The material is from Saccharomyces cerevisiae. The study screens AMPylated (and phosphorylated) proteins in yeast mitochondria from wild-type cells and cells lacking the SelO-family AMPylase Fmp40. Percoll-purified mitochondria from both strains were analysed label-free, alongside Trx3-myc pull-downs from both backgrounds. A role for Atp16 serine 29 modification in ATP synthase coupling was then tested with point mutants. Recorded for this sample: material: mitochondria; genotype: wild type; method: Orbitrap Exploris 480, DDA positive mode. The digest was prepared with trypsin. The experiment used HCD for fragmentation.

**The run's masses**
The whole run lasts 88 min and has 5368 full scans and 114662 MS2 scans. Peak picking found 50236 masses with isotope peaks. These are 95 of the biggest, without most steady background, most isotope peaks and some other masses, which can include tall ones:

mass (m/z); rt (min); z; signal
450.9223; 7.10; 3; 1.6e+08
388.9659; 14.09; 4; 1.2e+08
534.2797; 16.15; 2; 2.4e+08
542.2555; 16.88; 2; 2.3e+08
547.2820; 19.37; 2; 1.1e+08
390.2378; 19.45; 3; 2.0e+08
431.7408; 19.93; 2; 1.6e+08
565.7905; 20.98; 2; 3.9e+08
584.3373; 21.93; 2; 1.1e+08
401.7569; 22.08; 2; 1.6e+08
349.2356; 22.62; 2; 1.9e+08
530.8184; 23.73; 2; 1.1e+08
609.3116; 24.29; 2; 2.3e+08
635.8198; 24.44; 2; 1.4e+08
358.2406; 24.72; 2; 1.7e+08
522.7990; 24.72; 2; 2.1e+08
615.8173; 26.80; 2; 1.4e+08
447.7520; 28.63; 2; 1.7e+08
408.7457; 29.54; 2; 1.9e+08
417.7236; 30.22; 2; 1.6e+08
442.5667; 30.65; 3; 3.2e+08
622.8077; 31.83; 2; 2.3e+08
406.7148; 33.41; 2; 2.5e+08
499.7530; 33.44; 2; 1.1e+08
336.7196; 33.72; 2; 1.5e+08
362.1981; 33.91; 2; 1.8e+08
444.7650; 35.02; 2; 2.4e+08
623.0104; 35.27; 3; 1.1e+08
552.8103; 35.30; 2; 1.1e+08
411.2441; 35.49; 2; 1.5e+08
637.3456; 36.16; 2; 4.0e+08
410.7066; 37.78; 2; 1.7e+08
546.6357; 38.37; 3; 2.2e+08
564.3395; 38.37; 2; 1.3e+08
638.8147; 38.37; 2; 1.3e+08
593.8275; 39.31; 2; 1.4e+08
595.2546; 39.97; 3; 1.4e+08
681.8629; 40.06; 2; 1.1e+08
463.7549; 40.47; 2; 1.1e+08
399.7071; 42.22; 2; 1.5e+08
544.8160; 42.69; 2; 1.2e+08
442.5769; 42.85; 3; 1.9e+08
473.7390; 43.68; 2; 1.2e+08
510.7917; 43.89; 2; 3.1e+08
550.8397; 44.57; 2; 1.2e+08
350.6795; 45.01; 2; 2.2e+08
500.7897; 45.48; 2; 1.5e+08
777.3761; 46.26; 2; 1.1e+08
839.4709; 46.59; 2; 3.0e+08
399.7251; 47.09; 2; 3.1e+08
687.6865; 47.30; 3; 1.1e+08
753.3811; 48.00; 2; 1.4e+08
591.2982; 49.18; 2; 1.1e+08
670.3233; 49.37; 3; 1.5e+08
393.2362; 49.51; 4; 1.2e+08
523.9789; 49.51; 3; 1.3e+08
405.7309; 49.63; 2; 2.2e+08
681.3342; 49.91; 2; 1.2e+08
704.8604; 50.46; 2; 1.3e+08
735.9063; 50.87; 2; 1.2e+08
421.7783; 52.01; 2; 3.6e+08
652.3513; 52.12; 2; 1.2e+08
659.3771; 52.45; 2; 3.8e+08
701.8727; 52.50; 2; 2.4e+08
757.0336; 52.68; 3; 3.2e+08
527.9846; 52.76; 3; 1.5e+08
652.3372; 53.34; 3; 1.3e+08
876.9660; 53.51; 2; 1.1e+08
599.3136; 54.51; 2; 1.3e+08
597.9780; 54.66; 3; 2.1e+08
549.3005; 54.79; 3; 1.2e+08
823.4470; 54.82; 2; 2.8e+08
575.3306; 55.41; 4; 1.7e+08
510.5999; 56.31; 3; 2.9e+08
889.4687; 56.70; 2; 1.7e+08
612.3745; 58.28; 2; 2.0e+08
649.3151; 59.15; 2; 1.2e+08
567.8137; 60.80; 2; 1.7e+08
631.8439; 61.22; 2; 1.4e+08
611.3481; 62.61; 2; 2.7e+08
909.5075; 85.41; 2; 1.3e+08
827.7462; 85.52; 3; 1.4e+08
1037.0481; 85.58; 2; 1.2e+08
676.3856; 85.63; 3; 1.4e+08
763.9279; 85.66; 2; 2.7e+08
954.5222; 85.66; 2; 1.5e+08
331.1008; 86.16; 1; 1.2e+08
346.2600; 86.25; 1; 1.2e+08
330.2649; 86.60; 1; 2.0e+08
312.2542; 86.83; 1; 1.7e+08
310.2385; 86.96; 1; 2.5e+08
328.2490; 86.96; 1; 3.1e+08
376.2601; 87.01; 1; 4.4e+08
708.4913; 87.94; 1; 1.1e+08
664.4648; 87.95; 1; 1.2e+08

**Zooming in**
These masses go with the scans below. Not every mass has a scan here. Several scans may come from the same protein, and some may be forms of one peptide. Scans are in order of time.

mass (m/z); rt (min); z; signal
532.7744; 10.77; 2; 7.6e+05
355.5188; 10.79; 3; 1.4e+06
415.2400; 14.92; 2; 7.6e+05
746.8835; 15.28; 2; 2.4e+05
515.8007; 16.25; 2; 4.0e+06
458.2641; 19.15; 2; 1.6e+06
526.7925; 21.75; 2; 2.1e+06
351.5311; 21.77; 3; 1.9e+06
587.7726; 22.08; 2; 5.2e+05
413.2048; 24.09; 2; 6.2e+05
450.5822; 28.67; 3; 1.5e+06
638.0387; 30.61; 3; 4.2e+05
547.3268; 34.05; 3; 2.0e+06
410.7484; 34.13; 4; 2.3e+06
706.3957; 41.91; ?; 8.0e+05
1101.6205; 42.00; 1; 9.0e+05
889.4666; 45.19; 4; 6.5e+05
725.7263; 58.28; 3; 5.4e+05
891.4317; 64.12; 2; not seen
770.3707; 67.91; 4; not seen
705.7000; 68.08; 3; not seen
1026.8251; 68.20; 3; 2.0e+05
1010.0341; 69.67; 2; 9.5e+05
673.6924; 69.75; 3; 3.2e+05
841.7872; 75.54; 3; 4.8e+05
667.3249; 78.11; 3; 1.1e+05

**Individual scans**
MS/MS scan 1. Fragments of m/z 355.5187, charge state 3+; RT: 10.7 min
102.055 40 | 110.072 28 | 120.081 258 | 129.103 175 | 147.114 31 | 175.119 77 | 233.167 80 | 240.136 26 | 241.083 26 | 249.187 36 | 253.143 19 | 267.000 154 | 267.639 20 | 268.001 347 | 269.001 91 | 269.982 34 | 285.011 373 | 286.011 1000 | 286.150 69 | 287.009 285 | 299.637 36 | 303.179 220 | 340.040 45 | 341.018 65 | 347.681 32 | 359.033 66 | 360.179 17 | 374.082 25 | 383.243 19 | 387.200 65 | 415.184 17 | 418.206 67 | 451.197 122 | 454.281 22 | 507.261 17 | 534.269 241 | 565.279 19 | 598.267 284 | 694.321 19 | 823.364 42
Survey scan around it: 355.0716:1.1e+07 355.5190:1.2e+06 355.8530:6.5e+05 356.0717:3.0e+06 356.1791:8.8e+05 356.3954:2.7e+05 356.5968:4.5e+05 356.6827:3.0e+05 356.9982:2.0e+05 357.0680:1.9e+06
Assigned peaks: [(102.06, "imm(E)"), (120.08, "imm(F)"), (175.12, "y1"), (286.15, "y2-NH3"), (303.18, "y2"), (418.21, "y3"), (565.28, "y4"), (694.32, "y5"), (823.36, "y6")]
Peptide call: LKEEFDQR
Conf.: 99%
Source protein: DNA-directed RNA polymerase, mitochondrial (RPO41, P13433)

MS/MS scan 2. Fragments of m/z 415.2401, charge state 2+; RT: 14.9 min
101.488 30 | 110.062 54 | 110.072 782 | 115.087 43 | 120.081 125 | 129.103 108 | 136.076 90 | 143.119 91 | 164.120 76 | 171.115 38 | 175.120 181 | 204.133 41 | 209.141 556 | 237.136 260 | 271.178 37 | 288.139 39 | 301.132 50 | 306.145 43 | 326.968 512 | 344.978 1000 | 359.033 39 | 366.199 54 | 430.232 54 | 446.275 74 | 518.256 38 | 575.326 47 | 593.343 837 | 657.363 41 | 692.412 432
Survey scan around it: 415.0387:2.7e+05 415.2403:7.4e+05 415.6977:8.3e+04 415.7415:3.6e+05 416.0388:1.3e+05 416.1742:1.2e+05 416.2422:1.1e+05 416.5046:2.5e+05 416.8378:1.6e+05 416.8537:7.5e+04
Assigned peaks: [(110.07, "imm(H)"), (120.08, "imm(F)"), (175.12, "y1"), (209.14, "a2"), (237.14, "b2"), (271.18, "y2-NH3"), (288.14, "int FSA-H2O"), (306.15, "int FSA"), (446.28, "y4"), (593.34, "y5"), (692.41, "y6")]
Peptide call: HVFSAIR
Conf.: 98%
Source protein: DNA-directed RNA polymerase, mitochondrial (RPO41, P13433)

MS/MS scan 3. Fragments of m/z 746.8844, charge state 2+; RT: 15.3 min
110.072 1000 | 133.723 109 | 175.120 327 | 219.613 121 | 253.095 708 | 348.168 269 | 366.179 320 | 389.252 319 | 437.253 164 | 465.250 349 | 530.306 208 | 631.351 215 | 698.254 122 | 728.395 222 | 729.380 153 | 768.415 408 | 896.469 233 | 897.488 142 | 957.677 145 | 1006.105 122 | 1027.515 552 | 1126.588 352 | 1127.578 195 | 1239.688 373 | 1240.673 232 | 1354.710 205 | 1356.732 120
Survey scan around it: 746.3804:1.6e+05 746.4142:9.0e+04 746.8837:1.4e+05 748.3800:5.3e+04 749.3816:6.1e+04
Assigned peaks: [(110.07, "imm(H)"), (175.12, "y1"), (253.10, "b2"), (348.17, "b3-H2O"), (366.18, "b3"), (437.25, "a4"), (465.25, "b4"), (530.31, "y4"), (631.35, "y5"), (768.42, "y6"), (896.47, "y7"), (1027.52, "y8"), (1126.59, "y9"), (1354.71, "y11")]
Peptide call: HDLVMQHTLQNR at M+1
Conf.: 99%
Source protein: Mitochondrial escape protein 2 (YME2, P32843)

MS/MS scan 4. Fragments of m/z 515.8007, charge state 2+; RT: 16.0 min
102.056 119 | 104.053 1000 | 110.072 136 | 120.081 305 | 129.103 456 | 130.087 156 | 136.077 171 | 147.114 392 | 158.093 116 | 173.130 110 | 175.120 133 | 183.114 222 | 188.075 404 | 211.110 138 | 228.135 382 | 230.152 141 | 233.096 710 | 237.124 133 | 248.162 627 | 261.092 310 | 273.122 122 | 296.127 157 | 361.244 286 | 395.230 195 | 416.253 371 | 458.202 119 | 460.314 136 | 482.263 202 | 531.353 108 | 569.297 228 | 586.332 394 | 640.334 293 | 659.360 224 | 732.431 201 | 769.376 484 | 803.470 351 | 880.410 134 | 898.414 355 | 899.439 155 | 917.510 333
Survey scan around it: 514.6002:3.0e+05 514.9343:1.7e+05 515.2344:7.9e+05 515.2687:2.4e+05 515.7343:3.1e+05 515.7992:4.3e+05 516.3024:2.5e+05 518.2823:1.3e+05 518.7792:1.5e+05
Assigned peaks: [(129.10, "y1-H2O"), (130.09, "y1-NH3"), (147.11, "y1"), (211.11, "b2-NH3"), (228.14, "b2"), (230.15, "y2-H2O"), (248.16, "y2"), (273.12, "int NAS"), (361.24, "y3"), (460.31, "y4"), (531.35, "y5"), (732.43, "y7"), (803.47, "y8"), (917.51, "y9")]
Peptide call: INASNAVITK
Conf.: 99%
Source protein: Mitochondrial escape protein 2 (YME2, P32843)
Apparently also in the isolation window: MEEASSFTK (2+), giving b2 261.09, y3 395.23, y4 482.26, y5 569.30, y6 640.33, y7 769.38

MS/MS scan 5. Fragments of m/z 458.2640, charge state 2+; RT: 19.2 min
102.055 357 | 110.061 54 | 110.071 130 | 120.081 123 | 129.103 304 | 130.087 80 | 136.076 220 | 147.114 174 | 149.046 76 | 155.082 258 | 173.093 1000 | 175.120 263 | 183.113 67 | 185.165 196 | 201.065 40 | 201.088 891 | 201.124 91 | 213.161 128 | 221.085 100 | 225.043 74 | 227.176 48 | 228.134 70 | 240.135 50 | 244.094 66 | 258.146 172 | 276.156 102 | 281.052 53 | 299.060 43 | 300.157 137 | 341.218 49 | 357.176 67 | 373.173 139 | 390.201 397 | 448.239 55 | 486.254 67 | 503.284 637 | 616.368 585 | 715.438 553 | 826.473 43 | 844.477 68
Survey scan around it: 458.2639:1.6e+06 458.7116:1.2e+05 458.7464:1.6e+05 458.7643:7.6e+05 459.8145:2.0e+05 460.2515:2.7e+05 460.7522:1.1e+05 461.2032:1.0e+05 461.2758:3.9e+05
Assigned peaks: [(102.06, "imm(E)"), (129.10, "y1-H2O"), (130.09, "y1-NH3"), (147.11, "y1"), (173.09, "a2"), (185.17, "int VI-CO"), (201.09, "b2"), (213.16, "int VI"), (227.18, "int IL"), (228.13, "int LN"), (244.09, "int NE"), (258.15, "y2-H2O"), (276.16, "y2"), (300.16, "b3"), (341.22, "int ILN"), (357.18, "int LNE"), (373.17, "y3-NH3"), (390.20, "y3"), (486.25, "y4-NH3"), (503.28, "y4"), (616.37, "y5"), (715.44, "y6"), (826.47, "y7-H2O"), (844.48, "y7")]
Peptide call: AEVILNEK
Conf.: 99%
Source protein: Mitochondrial escape protein 2 (YME2, P32843)

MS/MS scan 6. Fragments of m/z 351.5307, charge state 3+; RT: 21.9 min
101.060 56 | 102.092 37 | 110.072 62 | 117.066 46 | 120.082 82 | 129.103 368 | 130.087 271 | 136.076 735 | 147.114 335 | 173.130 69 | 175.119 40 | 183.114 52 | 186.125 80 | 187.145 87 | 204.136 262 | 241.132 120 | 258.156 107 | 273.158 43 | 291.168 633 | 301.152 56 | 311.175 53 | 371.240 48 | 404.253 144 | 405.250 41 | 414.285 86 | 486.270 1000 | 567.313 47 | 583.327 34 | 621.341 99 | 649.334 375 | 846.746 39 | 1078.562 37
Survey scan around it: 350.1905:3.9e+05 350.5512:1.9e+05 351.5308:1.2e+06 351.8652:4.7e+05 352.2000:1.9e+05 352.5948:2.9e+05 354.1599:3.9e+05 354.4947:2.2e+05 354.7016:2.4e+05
Assigned peaks: [(129.10, "y1-H2O"), (130.09, "y1-NH3"), (136.08, "imm(Y)"), (147.11, "y1"), (186.13, "b3^2+"), (204.14, "y2"), (241.13, "b2-NH3"), (258.16, "b2"), (273.16, "y3-H2O"), (291.17, "y3"), (371.24, "b3"), (404.25, "y4"), (486.27, "b4"), (567.31, "y5"), (621.34, "a5"), (649.33, "b5")]
Peptide call: TRLDYLSGK
Conf.: 99%
Source protein: Mitochondrial escape protein 2 (YME2, P32843)

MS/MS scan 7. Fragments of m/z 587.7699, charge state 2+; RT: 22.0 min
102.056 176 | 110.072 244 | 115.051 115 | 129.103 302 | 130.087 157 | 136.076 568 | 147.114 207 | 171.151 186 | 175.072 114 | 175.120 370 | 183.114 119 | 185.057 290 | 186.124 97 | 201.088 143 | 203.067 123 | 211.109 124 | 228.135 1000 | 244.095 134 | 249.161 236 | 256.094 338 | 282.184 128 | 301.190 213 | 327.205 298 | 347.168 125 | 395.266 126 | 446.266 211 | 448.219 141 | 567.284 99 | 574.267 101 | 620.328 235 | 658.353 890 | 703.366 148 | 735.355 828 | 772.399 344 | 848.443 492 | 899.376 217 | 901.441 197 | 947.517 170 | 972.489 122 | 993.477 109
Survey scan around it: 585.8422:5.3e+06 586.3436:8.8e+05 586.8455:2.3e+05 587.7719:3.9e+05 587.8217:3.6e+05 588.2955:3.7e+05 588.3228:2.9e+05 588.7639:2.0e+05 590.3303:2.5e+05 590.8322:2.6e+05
Assigned peaks: [(102.06, "imm(E)"), (175.07, "a2"), (175.12, "y1"), (185.06, "b2-H2O"), (203.07, "b2"), (256.09, "b3-H2O"), (347.17, "y3"), (448.22, "y4"), (658.35, "y6"), (772.40, "y7"), (901.44, "y8")]
Peptide call: DSAENPLTGDR
Conf.: 90%
Source protein: DNA-directed RNA polymerase, mitochondrial (RPO41, P13433)

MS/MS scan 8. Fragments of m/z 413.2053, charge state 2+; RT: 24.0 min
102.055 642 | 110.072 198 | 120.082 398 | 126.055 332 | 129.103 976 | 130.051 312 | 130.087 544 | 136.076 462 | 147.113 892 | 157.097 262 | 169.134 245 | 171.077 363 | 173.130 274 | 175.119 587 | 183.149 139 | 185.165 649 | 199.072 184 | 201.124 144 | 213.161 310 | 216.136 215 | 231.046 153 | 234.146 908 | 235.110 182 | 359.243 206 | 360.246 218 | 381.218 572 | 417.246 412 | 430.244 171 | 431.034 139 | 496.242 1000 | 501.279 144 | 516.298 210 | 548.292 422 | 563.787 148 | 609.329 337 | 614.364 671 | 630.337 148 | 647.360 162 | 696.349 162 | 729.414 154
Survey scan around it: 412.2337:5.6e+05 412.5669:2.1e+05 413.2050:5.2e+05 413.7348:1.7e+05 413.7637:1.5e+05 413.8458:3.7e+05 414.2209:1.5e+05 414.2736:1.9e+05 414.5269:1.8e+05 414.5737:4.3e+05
Assigned peaks: [(102.06, "a1"), (120.08, "imm(F)"), (129.10, "y1-H2O"), (130.09, "y1-NH3"), (147.11, "y1"), (199.07, "b2-H2O"), (216.14, "y2-H2O"), (234.15, "y2"), (381.22, "y3"), (496.24, "y4"), (609.33, "y5")]
Peptide call: ESLDFSK
Conf.: 99%
Source protein: DNA-directed RNA polymerase, mitochondrial (RPO41, P13433)

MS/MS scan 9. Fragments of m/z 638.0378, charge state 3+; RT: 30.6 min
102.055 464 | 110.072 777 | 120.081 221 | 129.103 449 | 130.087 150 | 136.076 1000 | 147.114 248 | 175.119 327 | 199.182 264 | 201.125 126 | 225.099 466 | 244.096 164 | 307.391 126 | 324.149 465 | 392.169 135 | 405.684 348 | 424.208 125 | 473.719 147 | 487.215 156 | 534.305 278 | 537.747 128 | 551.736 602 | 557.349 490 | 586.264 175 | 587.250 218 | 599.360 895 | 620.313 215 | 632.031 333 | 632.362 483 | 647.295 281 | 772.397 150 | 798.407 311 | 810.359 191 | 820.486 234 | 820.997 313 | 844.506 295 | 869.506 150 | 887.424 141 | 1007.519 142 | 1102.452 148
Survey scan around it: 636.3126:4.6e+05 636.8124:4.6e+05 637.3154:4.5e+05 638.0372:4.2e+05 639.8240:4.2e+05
Assigned peaks: [(102.06, "imm(E)"), (136.08, "imm(Y)"), (175.12, "y1"), (534.31, "b9^2+"), (557.35, "y9^2+"), (599.36, "y15^3+"), (632.03, "prec-NH3^3+"), (632.36, "prec-NH3^3+ isotope"), (798.41, "b7"), (820.49, "y14^2+"), (844.51, "y7")]
Peptide call: DRGVLQEIRPAKPLYR at M+1
Conf.: 60%
Close rivals: none of these - 40%
Source protein: Mitochondrial escape protein 2 (YME2, P32843), if the peptide is right

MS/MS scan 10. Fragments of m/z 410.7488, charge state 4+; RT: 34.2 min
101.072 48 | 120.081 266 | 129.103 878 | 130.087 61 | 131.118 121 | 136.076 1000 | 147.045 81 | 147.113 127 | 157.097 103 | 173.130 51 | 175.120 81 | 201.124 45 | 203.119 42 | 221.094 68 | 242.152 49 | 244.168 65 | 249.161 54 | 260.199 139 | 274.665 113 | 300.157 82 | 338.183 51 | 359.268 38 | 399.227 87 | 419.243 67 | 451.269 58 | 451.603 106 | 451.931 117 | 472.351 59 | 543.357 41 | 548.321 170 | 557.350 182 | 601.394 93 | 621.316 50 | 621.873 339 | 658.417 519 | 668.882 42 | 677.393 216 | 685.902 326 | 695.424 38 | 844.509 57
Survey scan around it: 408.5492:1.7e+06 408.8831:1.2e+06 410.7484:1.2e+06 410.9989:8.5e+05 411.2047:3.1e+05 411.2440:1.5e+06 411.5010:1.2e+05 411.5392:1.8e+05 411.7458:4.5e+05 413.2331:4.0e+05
Assigned peaks: [(101.07, "imm(Q)"), (129.10, "a2"), (136.08, "imm(Y)"), (157.10, "b2"), (175.12, "y1"), (242.15, "int LQ"), (274.67, "y4^2+"), (338.18, "y2"), (451.27, "y3"), (548.32, "y4"), (557.35, "y9^2+"), (621.87, "y10^2+"), (677.39, "y11-NH3^2+"), (685.90, "y11^2+"), (844.51, "y7")]
Peptide call: GVLQEIRPAKPLYR
Conf.: 99%
Source protein: Mitochondrial escape protein 2 (YME2, P32843)

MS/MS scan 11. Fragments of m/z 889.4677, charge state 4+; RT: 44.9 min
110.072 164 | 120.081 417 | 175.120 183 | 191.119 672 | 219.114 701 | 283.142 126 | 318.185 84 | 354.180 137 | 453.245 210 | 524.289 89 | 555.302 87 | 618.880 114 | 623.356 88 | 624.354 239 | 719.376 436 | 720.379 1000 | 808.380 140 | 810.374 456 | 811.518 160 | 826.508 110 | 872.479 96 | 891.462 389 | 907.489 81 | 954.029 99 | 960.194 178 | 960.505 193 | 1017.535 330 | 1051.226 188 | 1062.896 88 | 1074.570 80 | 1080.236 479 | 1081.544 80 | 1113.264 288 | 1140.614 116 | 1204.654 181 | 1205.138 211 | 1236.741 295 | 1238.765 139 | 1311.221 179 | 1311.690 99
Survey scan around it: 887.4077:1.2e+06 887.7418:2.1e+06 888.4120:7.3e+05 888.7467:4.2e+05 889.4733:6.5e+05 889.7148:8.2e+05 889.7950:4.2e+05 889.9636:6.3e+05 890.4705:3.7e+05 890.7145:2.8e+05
Assigned peaks: [(110.07, "imm(H)"), (120.08, "imm(F)"), (175.12, "y1"), (191.12, "a2"), (219.11, "b2"), (318.19, "b3"), (618.88, "y11^2+"), (811.52, "y7"), (1236.74, "y11")]
Peptide call: AFVSTGDGTVNVKEEDYLQQHPEAKPVIVIDR
Conf.: 60%
Close rivals: none of these - 40%
Source protein: Mitochondrial escape protein 2 (YME2, P32843), if the peptide is right

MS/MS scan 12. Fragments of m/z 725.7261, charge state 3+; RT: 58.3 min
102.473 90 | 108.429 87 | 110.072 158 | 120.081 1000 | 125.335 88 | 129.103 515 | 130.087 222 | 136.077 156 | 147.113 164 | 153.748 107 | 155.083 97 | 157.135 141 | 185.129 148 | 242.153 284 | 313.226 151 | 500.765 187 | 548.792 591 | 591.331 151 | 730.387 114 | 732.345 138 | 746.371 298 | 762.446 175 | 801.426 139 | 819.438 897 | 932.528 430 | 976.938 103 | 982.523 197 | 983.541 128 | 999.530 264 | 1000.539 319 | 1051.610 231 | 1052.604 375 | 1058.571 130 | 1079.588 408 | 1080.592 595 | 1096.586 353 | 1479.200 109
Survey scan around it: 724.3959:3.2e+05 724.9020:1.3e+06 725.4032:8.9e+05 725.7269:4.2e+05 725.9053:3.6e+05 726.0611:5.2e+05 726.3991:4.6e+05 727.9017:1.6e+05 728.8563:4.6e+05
Assigned peaks: [(120.08, "imm(F)"), (129.10, "y1-H2O"), (130.09, "y1-NH3"), (136.08, "imm(Y)"), (147.11, "y1"), (548.79, "y11^2+"), (591.33, "b5"), (730.39, "y7"), (801.43, "y8"), (819.44, "b7"), (932.53, "b8"), (999.53, "y10"), (1000.54, "y10 isotope"), (1079.59, "b9"), (1096.59, "y11")]
Peptide call: RYGTIIDIFPPTAANNNVAK
Conf.: 90%
Source protein: Mitochondrial escape protein 2 (YME2, P32843)

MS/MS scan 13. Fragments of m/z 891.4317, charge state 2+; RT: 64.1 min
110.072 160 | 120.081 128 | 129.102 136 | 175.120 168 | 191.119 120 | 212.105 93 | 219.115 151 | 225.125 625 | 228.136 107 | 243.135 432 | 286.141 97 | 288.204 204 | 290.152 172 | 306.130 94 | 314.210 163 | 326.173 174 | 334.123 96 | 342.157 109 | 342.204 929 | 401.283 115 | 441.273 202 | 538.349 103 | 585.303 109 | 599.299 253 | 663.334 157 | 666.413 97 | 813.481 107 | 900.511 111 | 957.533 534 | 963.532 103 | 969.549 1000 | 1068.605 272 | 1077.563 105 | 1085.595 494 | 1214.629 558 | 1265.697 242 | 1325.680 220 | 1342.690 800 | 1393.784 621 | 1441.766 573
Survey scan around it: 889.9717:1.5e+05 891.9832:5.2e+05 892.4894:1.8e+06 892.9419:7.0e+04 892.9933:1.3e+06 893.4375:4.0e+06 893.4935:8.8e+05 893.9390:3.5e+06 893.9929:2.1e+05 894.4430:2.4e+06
Assigned peaks: [(120.08, "imm(F)"), (175.12, "y1"), (288.20, "y2"), (306.13, "a2"), (334.12, "b2"), (963.53, "y8")]
Peptide call: M(+15.99)WLEENNN(+0.98)TFVVIR
Conf.: 20%
Close rivals: M(+15.99)WLEENN(+0.98)NTFVVIR - 20%; MW(+15.99)LEENN(+0.98)NTFVVIR - 5%; none of these - 55%
Source protein: Mitochondrial escape protein 2 (YME2, P32843), if the peptide is right

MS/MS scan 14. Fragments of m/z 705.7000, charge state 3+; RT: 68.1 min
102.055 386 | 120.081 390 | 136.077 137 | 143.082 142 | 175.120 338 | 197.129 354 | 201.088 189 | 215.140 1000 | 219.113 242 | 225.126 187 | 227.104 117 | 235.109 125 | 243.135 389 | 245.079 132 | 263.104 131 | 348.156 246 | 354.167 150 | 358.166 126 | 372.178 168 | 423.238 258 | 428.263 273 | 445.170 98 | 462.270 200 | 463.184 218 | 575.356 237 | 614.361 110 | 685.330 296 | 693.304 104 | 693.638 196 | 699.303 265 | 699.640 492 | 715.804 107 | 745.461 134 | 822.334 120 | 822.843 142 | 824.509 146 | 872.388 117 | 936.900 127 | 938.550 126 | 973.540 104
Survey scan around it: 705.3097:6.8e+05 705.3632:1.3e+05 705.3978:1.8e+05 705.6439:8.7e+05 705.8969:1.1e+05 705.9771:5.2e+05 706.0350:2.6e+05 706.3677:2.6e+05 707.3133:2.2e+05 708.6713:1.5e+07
Assigned peaks: [(102.06, "imm(E)"), (143.08, "b2"), (175.12, "y1"), (462.27, "y4"), (575.36, "y5"), (745.46, "y7"), (973.54, "y9")]
Peptide call: AAPETGIMELENNGLITVSR
Conf.: 90%
Source protein: Mitochondrial escape protein 2 (YME2, P32843)

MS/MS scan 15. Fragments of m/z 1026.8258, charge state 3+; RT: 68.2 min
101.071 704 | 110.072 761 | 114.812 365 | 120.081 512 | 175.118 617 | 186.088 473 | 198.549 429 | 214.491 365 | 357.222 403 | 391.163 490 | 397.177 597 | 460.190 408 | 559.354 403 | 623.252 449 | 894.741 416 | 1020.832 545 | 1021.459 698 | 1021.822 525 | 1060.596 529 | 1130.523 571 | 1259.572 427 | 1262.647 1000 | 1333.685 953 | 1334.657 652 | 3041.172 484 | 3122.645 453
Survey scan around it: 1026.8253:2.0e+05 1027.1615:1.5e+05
Assigned peaks: [(101.07, "a1"), (110.07, "imm(H)"), (120.08, "imm(F)"), (175.12, "y1"), (186.09, "b2"), (397.18, "b4-NH3"), (1060.60, "y9"), (1130.52, "y19^2+"), (1262.65, "y11"), (1333.69, "y12")]
Peptide call: QGLDFASVHDSYWTHASDIDTMNVVLR at M+1
Conf.: 60%
Close rivals: none of these - 40%
Source protein: DNA-directed RNA polymerase, mitochondrial (RPO41, P13433), if the peptide is right

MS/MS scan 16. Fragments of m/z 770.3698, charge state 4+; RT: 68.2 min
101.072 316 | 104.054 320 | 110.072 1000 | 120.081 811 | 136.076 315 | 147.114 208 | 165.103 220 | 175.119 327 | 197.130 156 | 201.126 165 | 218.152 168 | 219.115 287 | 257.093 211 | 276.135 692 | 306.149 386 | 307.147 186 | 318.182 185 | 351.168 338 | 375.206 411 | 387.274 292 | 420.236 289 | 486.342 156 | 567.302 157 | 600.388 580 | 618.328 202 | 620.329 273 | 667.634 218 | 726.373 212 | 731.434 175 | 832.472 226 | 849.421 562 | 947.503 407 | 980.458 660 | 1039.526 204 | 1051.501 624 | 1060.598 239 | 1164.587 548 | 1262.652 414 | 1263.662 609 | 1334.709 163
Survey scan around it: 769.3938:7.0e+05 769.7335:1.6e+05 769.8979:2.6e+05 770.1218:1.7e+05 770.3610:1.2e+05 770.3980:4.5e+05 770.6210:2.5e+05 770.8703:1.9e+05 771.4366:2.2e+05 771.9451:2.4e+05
Assigned peaks: [(101.07, "a1"), (104.05, "imm(M)"), (110.07, "imm(H)"), (120.08, "imm(F)"), (136.08, "imm(Y)"), (175.12, "y1"), (219.12, "int FA"), (306.15, "int FAS"), (387.27, "y3"), (486.34, "y4"), (600.39, "y5"), (731.43, "y6"), (832.47, "y7"), (947.50, "y8"), (1060.60, "y9"), (1262.65, "y11"), (1263.66, "y11 isotope")]
Peptide call: QGLDFASVHDSYWTHASDIDTMNVVLR at M+1
Conf.: 90%
Source protein: DNA-directed RNA polymerase, mitochondrial (RPO41, P13433)

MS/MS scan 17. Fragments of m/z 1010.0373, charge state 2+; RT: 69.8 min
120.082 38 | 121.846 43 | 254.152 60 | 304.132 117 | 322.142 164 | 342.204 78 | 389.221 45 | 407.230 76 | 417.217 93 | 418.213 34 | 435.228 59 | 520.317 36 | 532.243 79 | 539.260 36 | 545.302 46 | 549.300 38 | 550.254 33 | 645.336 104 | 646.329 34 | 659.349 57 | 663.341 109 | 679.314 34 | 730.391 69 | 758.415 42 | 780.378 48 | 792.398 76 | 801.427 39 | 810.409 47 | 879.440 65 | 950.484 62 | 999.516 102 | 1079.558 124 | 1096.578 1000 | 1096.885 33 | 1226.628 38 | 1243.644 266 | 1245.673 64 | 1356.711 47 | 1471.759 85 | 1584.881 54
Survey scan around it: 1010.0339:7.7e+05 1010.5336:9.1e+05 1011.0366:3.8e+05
Against scan 12, the neutral mass is about 156.10 Da lighter. The peaks in common include scan 12's y7, y8, y10 and y11. Moved by the same mass: that scan's b5 to 435.23 (b4 here), b7 to 663.34 (b6 here).
Assigned peaks: [(120.08, "imm(F)"), (304.13, "b3-H2O"), (322.14, "b3"), (342.20, "int IID"), (407.23, "a4"), (417.22, "b4-H2O"), (435.23, "b4"), (545.30, "y5"), (645.34, "b6-H2O"), (659.35, "y6"), (663.34, "b6"), (730.39, "y7"), (758.42, "b7-H2O"), (801.43, "y8"), (999.52, "y10"), (1079.56, "y11-NH3"), (1096.58, "y11"), (1226.63, "y12-NH3"), (1243.64, "y12"), (1356.71, "y13"), (1471.76, "y14")]
Peptide call: YGTIIDIFPPTAANNNVAK
Conf.: 99%
Source protein: Mitochondrial escape protein 2 (YME2, P32843)

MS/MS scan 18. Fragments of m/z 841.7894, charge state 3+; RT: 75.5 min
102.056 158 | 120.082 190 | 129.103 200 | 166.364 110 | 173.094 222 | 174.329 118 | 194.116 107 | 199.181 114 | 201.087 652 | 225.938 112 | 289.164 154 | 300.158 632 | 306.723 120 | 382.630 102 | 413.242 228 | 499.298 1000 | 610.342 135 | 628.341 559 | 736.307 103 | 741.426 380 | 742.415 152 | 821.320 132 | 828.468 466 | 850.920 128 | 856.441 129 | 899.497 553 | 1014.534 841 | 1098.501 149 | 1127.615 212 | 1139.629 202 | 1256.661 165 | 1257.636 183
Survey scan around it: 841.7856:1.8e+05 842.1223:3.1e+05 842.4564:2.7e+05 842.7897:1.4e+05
Assigned peaks: [(102.06, "imm(E)"), (173.09, "a2"), (201.09, "b2"), (289.16, "y3"), (300.16, "b3"), (413.24, "b4"), (499.30, "y5"), (610.34, "y6-H2O"), (628.34, "y6"), (741.43, "y7"), (828.47, "y8"), (899.50, "y9"), (1014.53, "y10"), (1127.62, "y11"), (1139.63, "b10"), (1256.66, "y12")]
Peptide call: AEVILNEKELQEIDASLEPLGGR
Conf.: 99%
Source protein: Mitochondrial escape protein 2 (YME2, P32843)

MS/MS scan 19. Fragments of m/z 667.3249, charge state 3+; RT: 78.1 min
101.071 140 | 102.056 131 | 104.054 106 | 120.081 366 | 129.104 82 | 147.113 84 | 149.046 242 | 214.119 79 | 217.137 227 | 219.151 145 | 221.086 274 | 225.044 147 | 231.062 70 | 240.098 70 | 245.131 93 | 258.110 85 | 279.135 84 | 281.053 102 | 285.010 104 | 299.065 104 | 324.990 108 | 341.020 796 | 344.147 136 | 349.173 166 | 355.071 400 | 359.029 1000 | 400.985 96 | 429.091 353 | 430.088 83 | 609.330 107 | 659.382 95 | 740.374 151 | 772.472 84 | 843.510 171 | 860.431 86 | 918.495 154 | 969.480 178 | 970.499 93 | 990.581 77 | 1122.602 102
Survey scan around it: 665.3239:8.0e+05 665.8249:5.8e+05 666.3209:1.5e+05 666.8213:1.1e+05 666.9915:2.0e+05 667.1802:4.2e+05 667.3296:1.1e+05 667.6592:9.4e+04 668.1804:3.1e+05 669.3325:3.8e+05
Assigned peaks: [(101.07, "imm(Q)"), (102.06, "imm(E)"), (104.05, "imm(M)"), (120.08, "imm(F)"), (129.10, "y1-H2O"), (147.11, "y1"), (217.14, "a2"), (245.13, "b2"), (349.17, "y3"), (609.33, "y5"), (740.37, "y6"), (969.48, "y8")]
Peptide call: MIEQASEQITQMFLSDK at M+1
Conf.: 90%
Source protein: Mitochondrial escape protein 2 (YME2, P32843)

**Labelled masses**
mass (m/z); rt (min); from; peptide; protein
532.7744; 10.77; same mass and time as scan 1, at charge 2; LKEEFDQR; RPO41
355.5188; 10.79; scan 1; LKEEFDQR; RPO41
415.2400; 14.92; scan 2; HVFSAIR; RPO41
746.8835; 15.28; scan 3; HDLVMQHTLQNR at M+1; YME2
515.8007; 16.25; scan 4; INASNAVITK; YME2
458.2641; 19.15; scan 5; AEVILNEK; YME2
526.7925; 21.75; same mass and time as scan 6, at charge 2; TRLDYLSGK; YME2
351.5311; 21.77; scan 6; TRLDYLSGK; YME2
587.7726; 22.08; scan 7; DSAENPLTGDR; RPO41
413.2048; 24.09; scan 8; ESLDFSK; RPO41
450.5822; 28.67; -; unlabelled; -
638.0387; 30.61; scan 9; DRGVLQEIRPAKPLYR at M+1 (uncertain); YME2, if the peptide is right
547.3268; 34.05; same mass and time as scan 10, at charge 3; GVLQEIRPAKPLYR; YME2
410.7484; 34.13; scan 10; GVLQEIRPAKPLYR; YME2
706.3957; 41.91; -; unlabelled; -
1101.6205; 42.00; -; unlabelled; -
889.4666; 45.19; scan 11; AFVSTGDGTVNVKEEDYLQQHPEAKPVIVIDR (uncertain); YME2, if the peptide is right
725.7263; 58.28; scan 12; RYGTIIDIFPPTAANNNVAK; YME2
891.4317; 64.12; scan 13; M(+15.99)WLEENNN(+0.98)TFVVIR (only a guess); YME2, if the peptide is right
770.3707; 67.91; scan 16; QGLDFASVHDSYWTHASDIDTMNVVLR at M+1; RPO41
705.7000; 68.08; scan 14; AAPETGIMELENNGLITVSR; YME2
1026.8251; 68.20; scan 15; QGLDFASVHDSYWTHASDIDTMNVVLR at M+1 (uncertain); RPO41, if the peptide is right
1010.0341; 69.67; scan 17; YGTIIDIFPPTAANNNVAK; YME2
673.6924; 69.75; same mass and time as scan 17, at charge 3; YGTIIDIFPPTAANNNVAK; YME2
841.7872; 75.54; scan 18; AEVILNEKELQEIDASLEPLGGR; YME2
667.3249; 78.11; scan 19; MIEQASEQITQMFLSDK at M+1; YME2

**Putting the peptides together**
- Scans 1, 2, 7, 8 and 16: 5 peptides of DNA-directed RNA polymerase, mitochondrial (RPO41, P13433). These scans cover residues 896-906, 1046-1052, 1057-1063, 1180-1206 and 1221-1228 of its 1351 residues. Scan 15 may belong here too.
- Scans 3, 4, 5, 6, 10, 12, 14, 17, 18 and 19: 10 peptides of Mitochondrial escape protein 2 (YME2, P32843). These scans cover residues 220-239, 394-405, 637-659, 683-699, 734-753, 756-769 and 822-840 of its 850 residues. Scans 9, 11 and 13 may belong here too.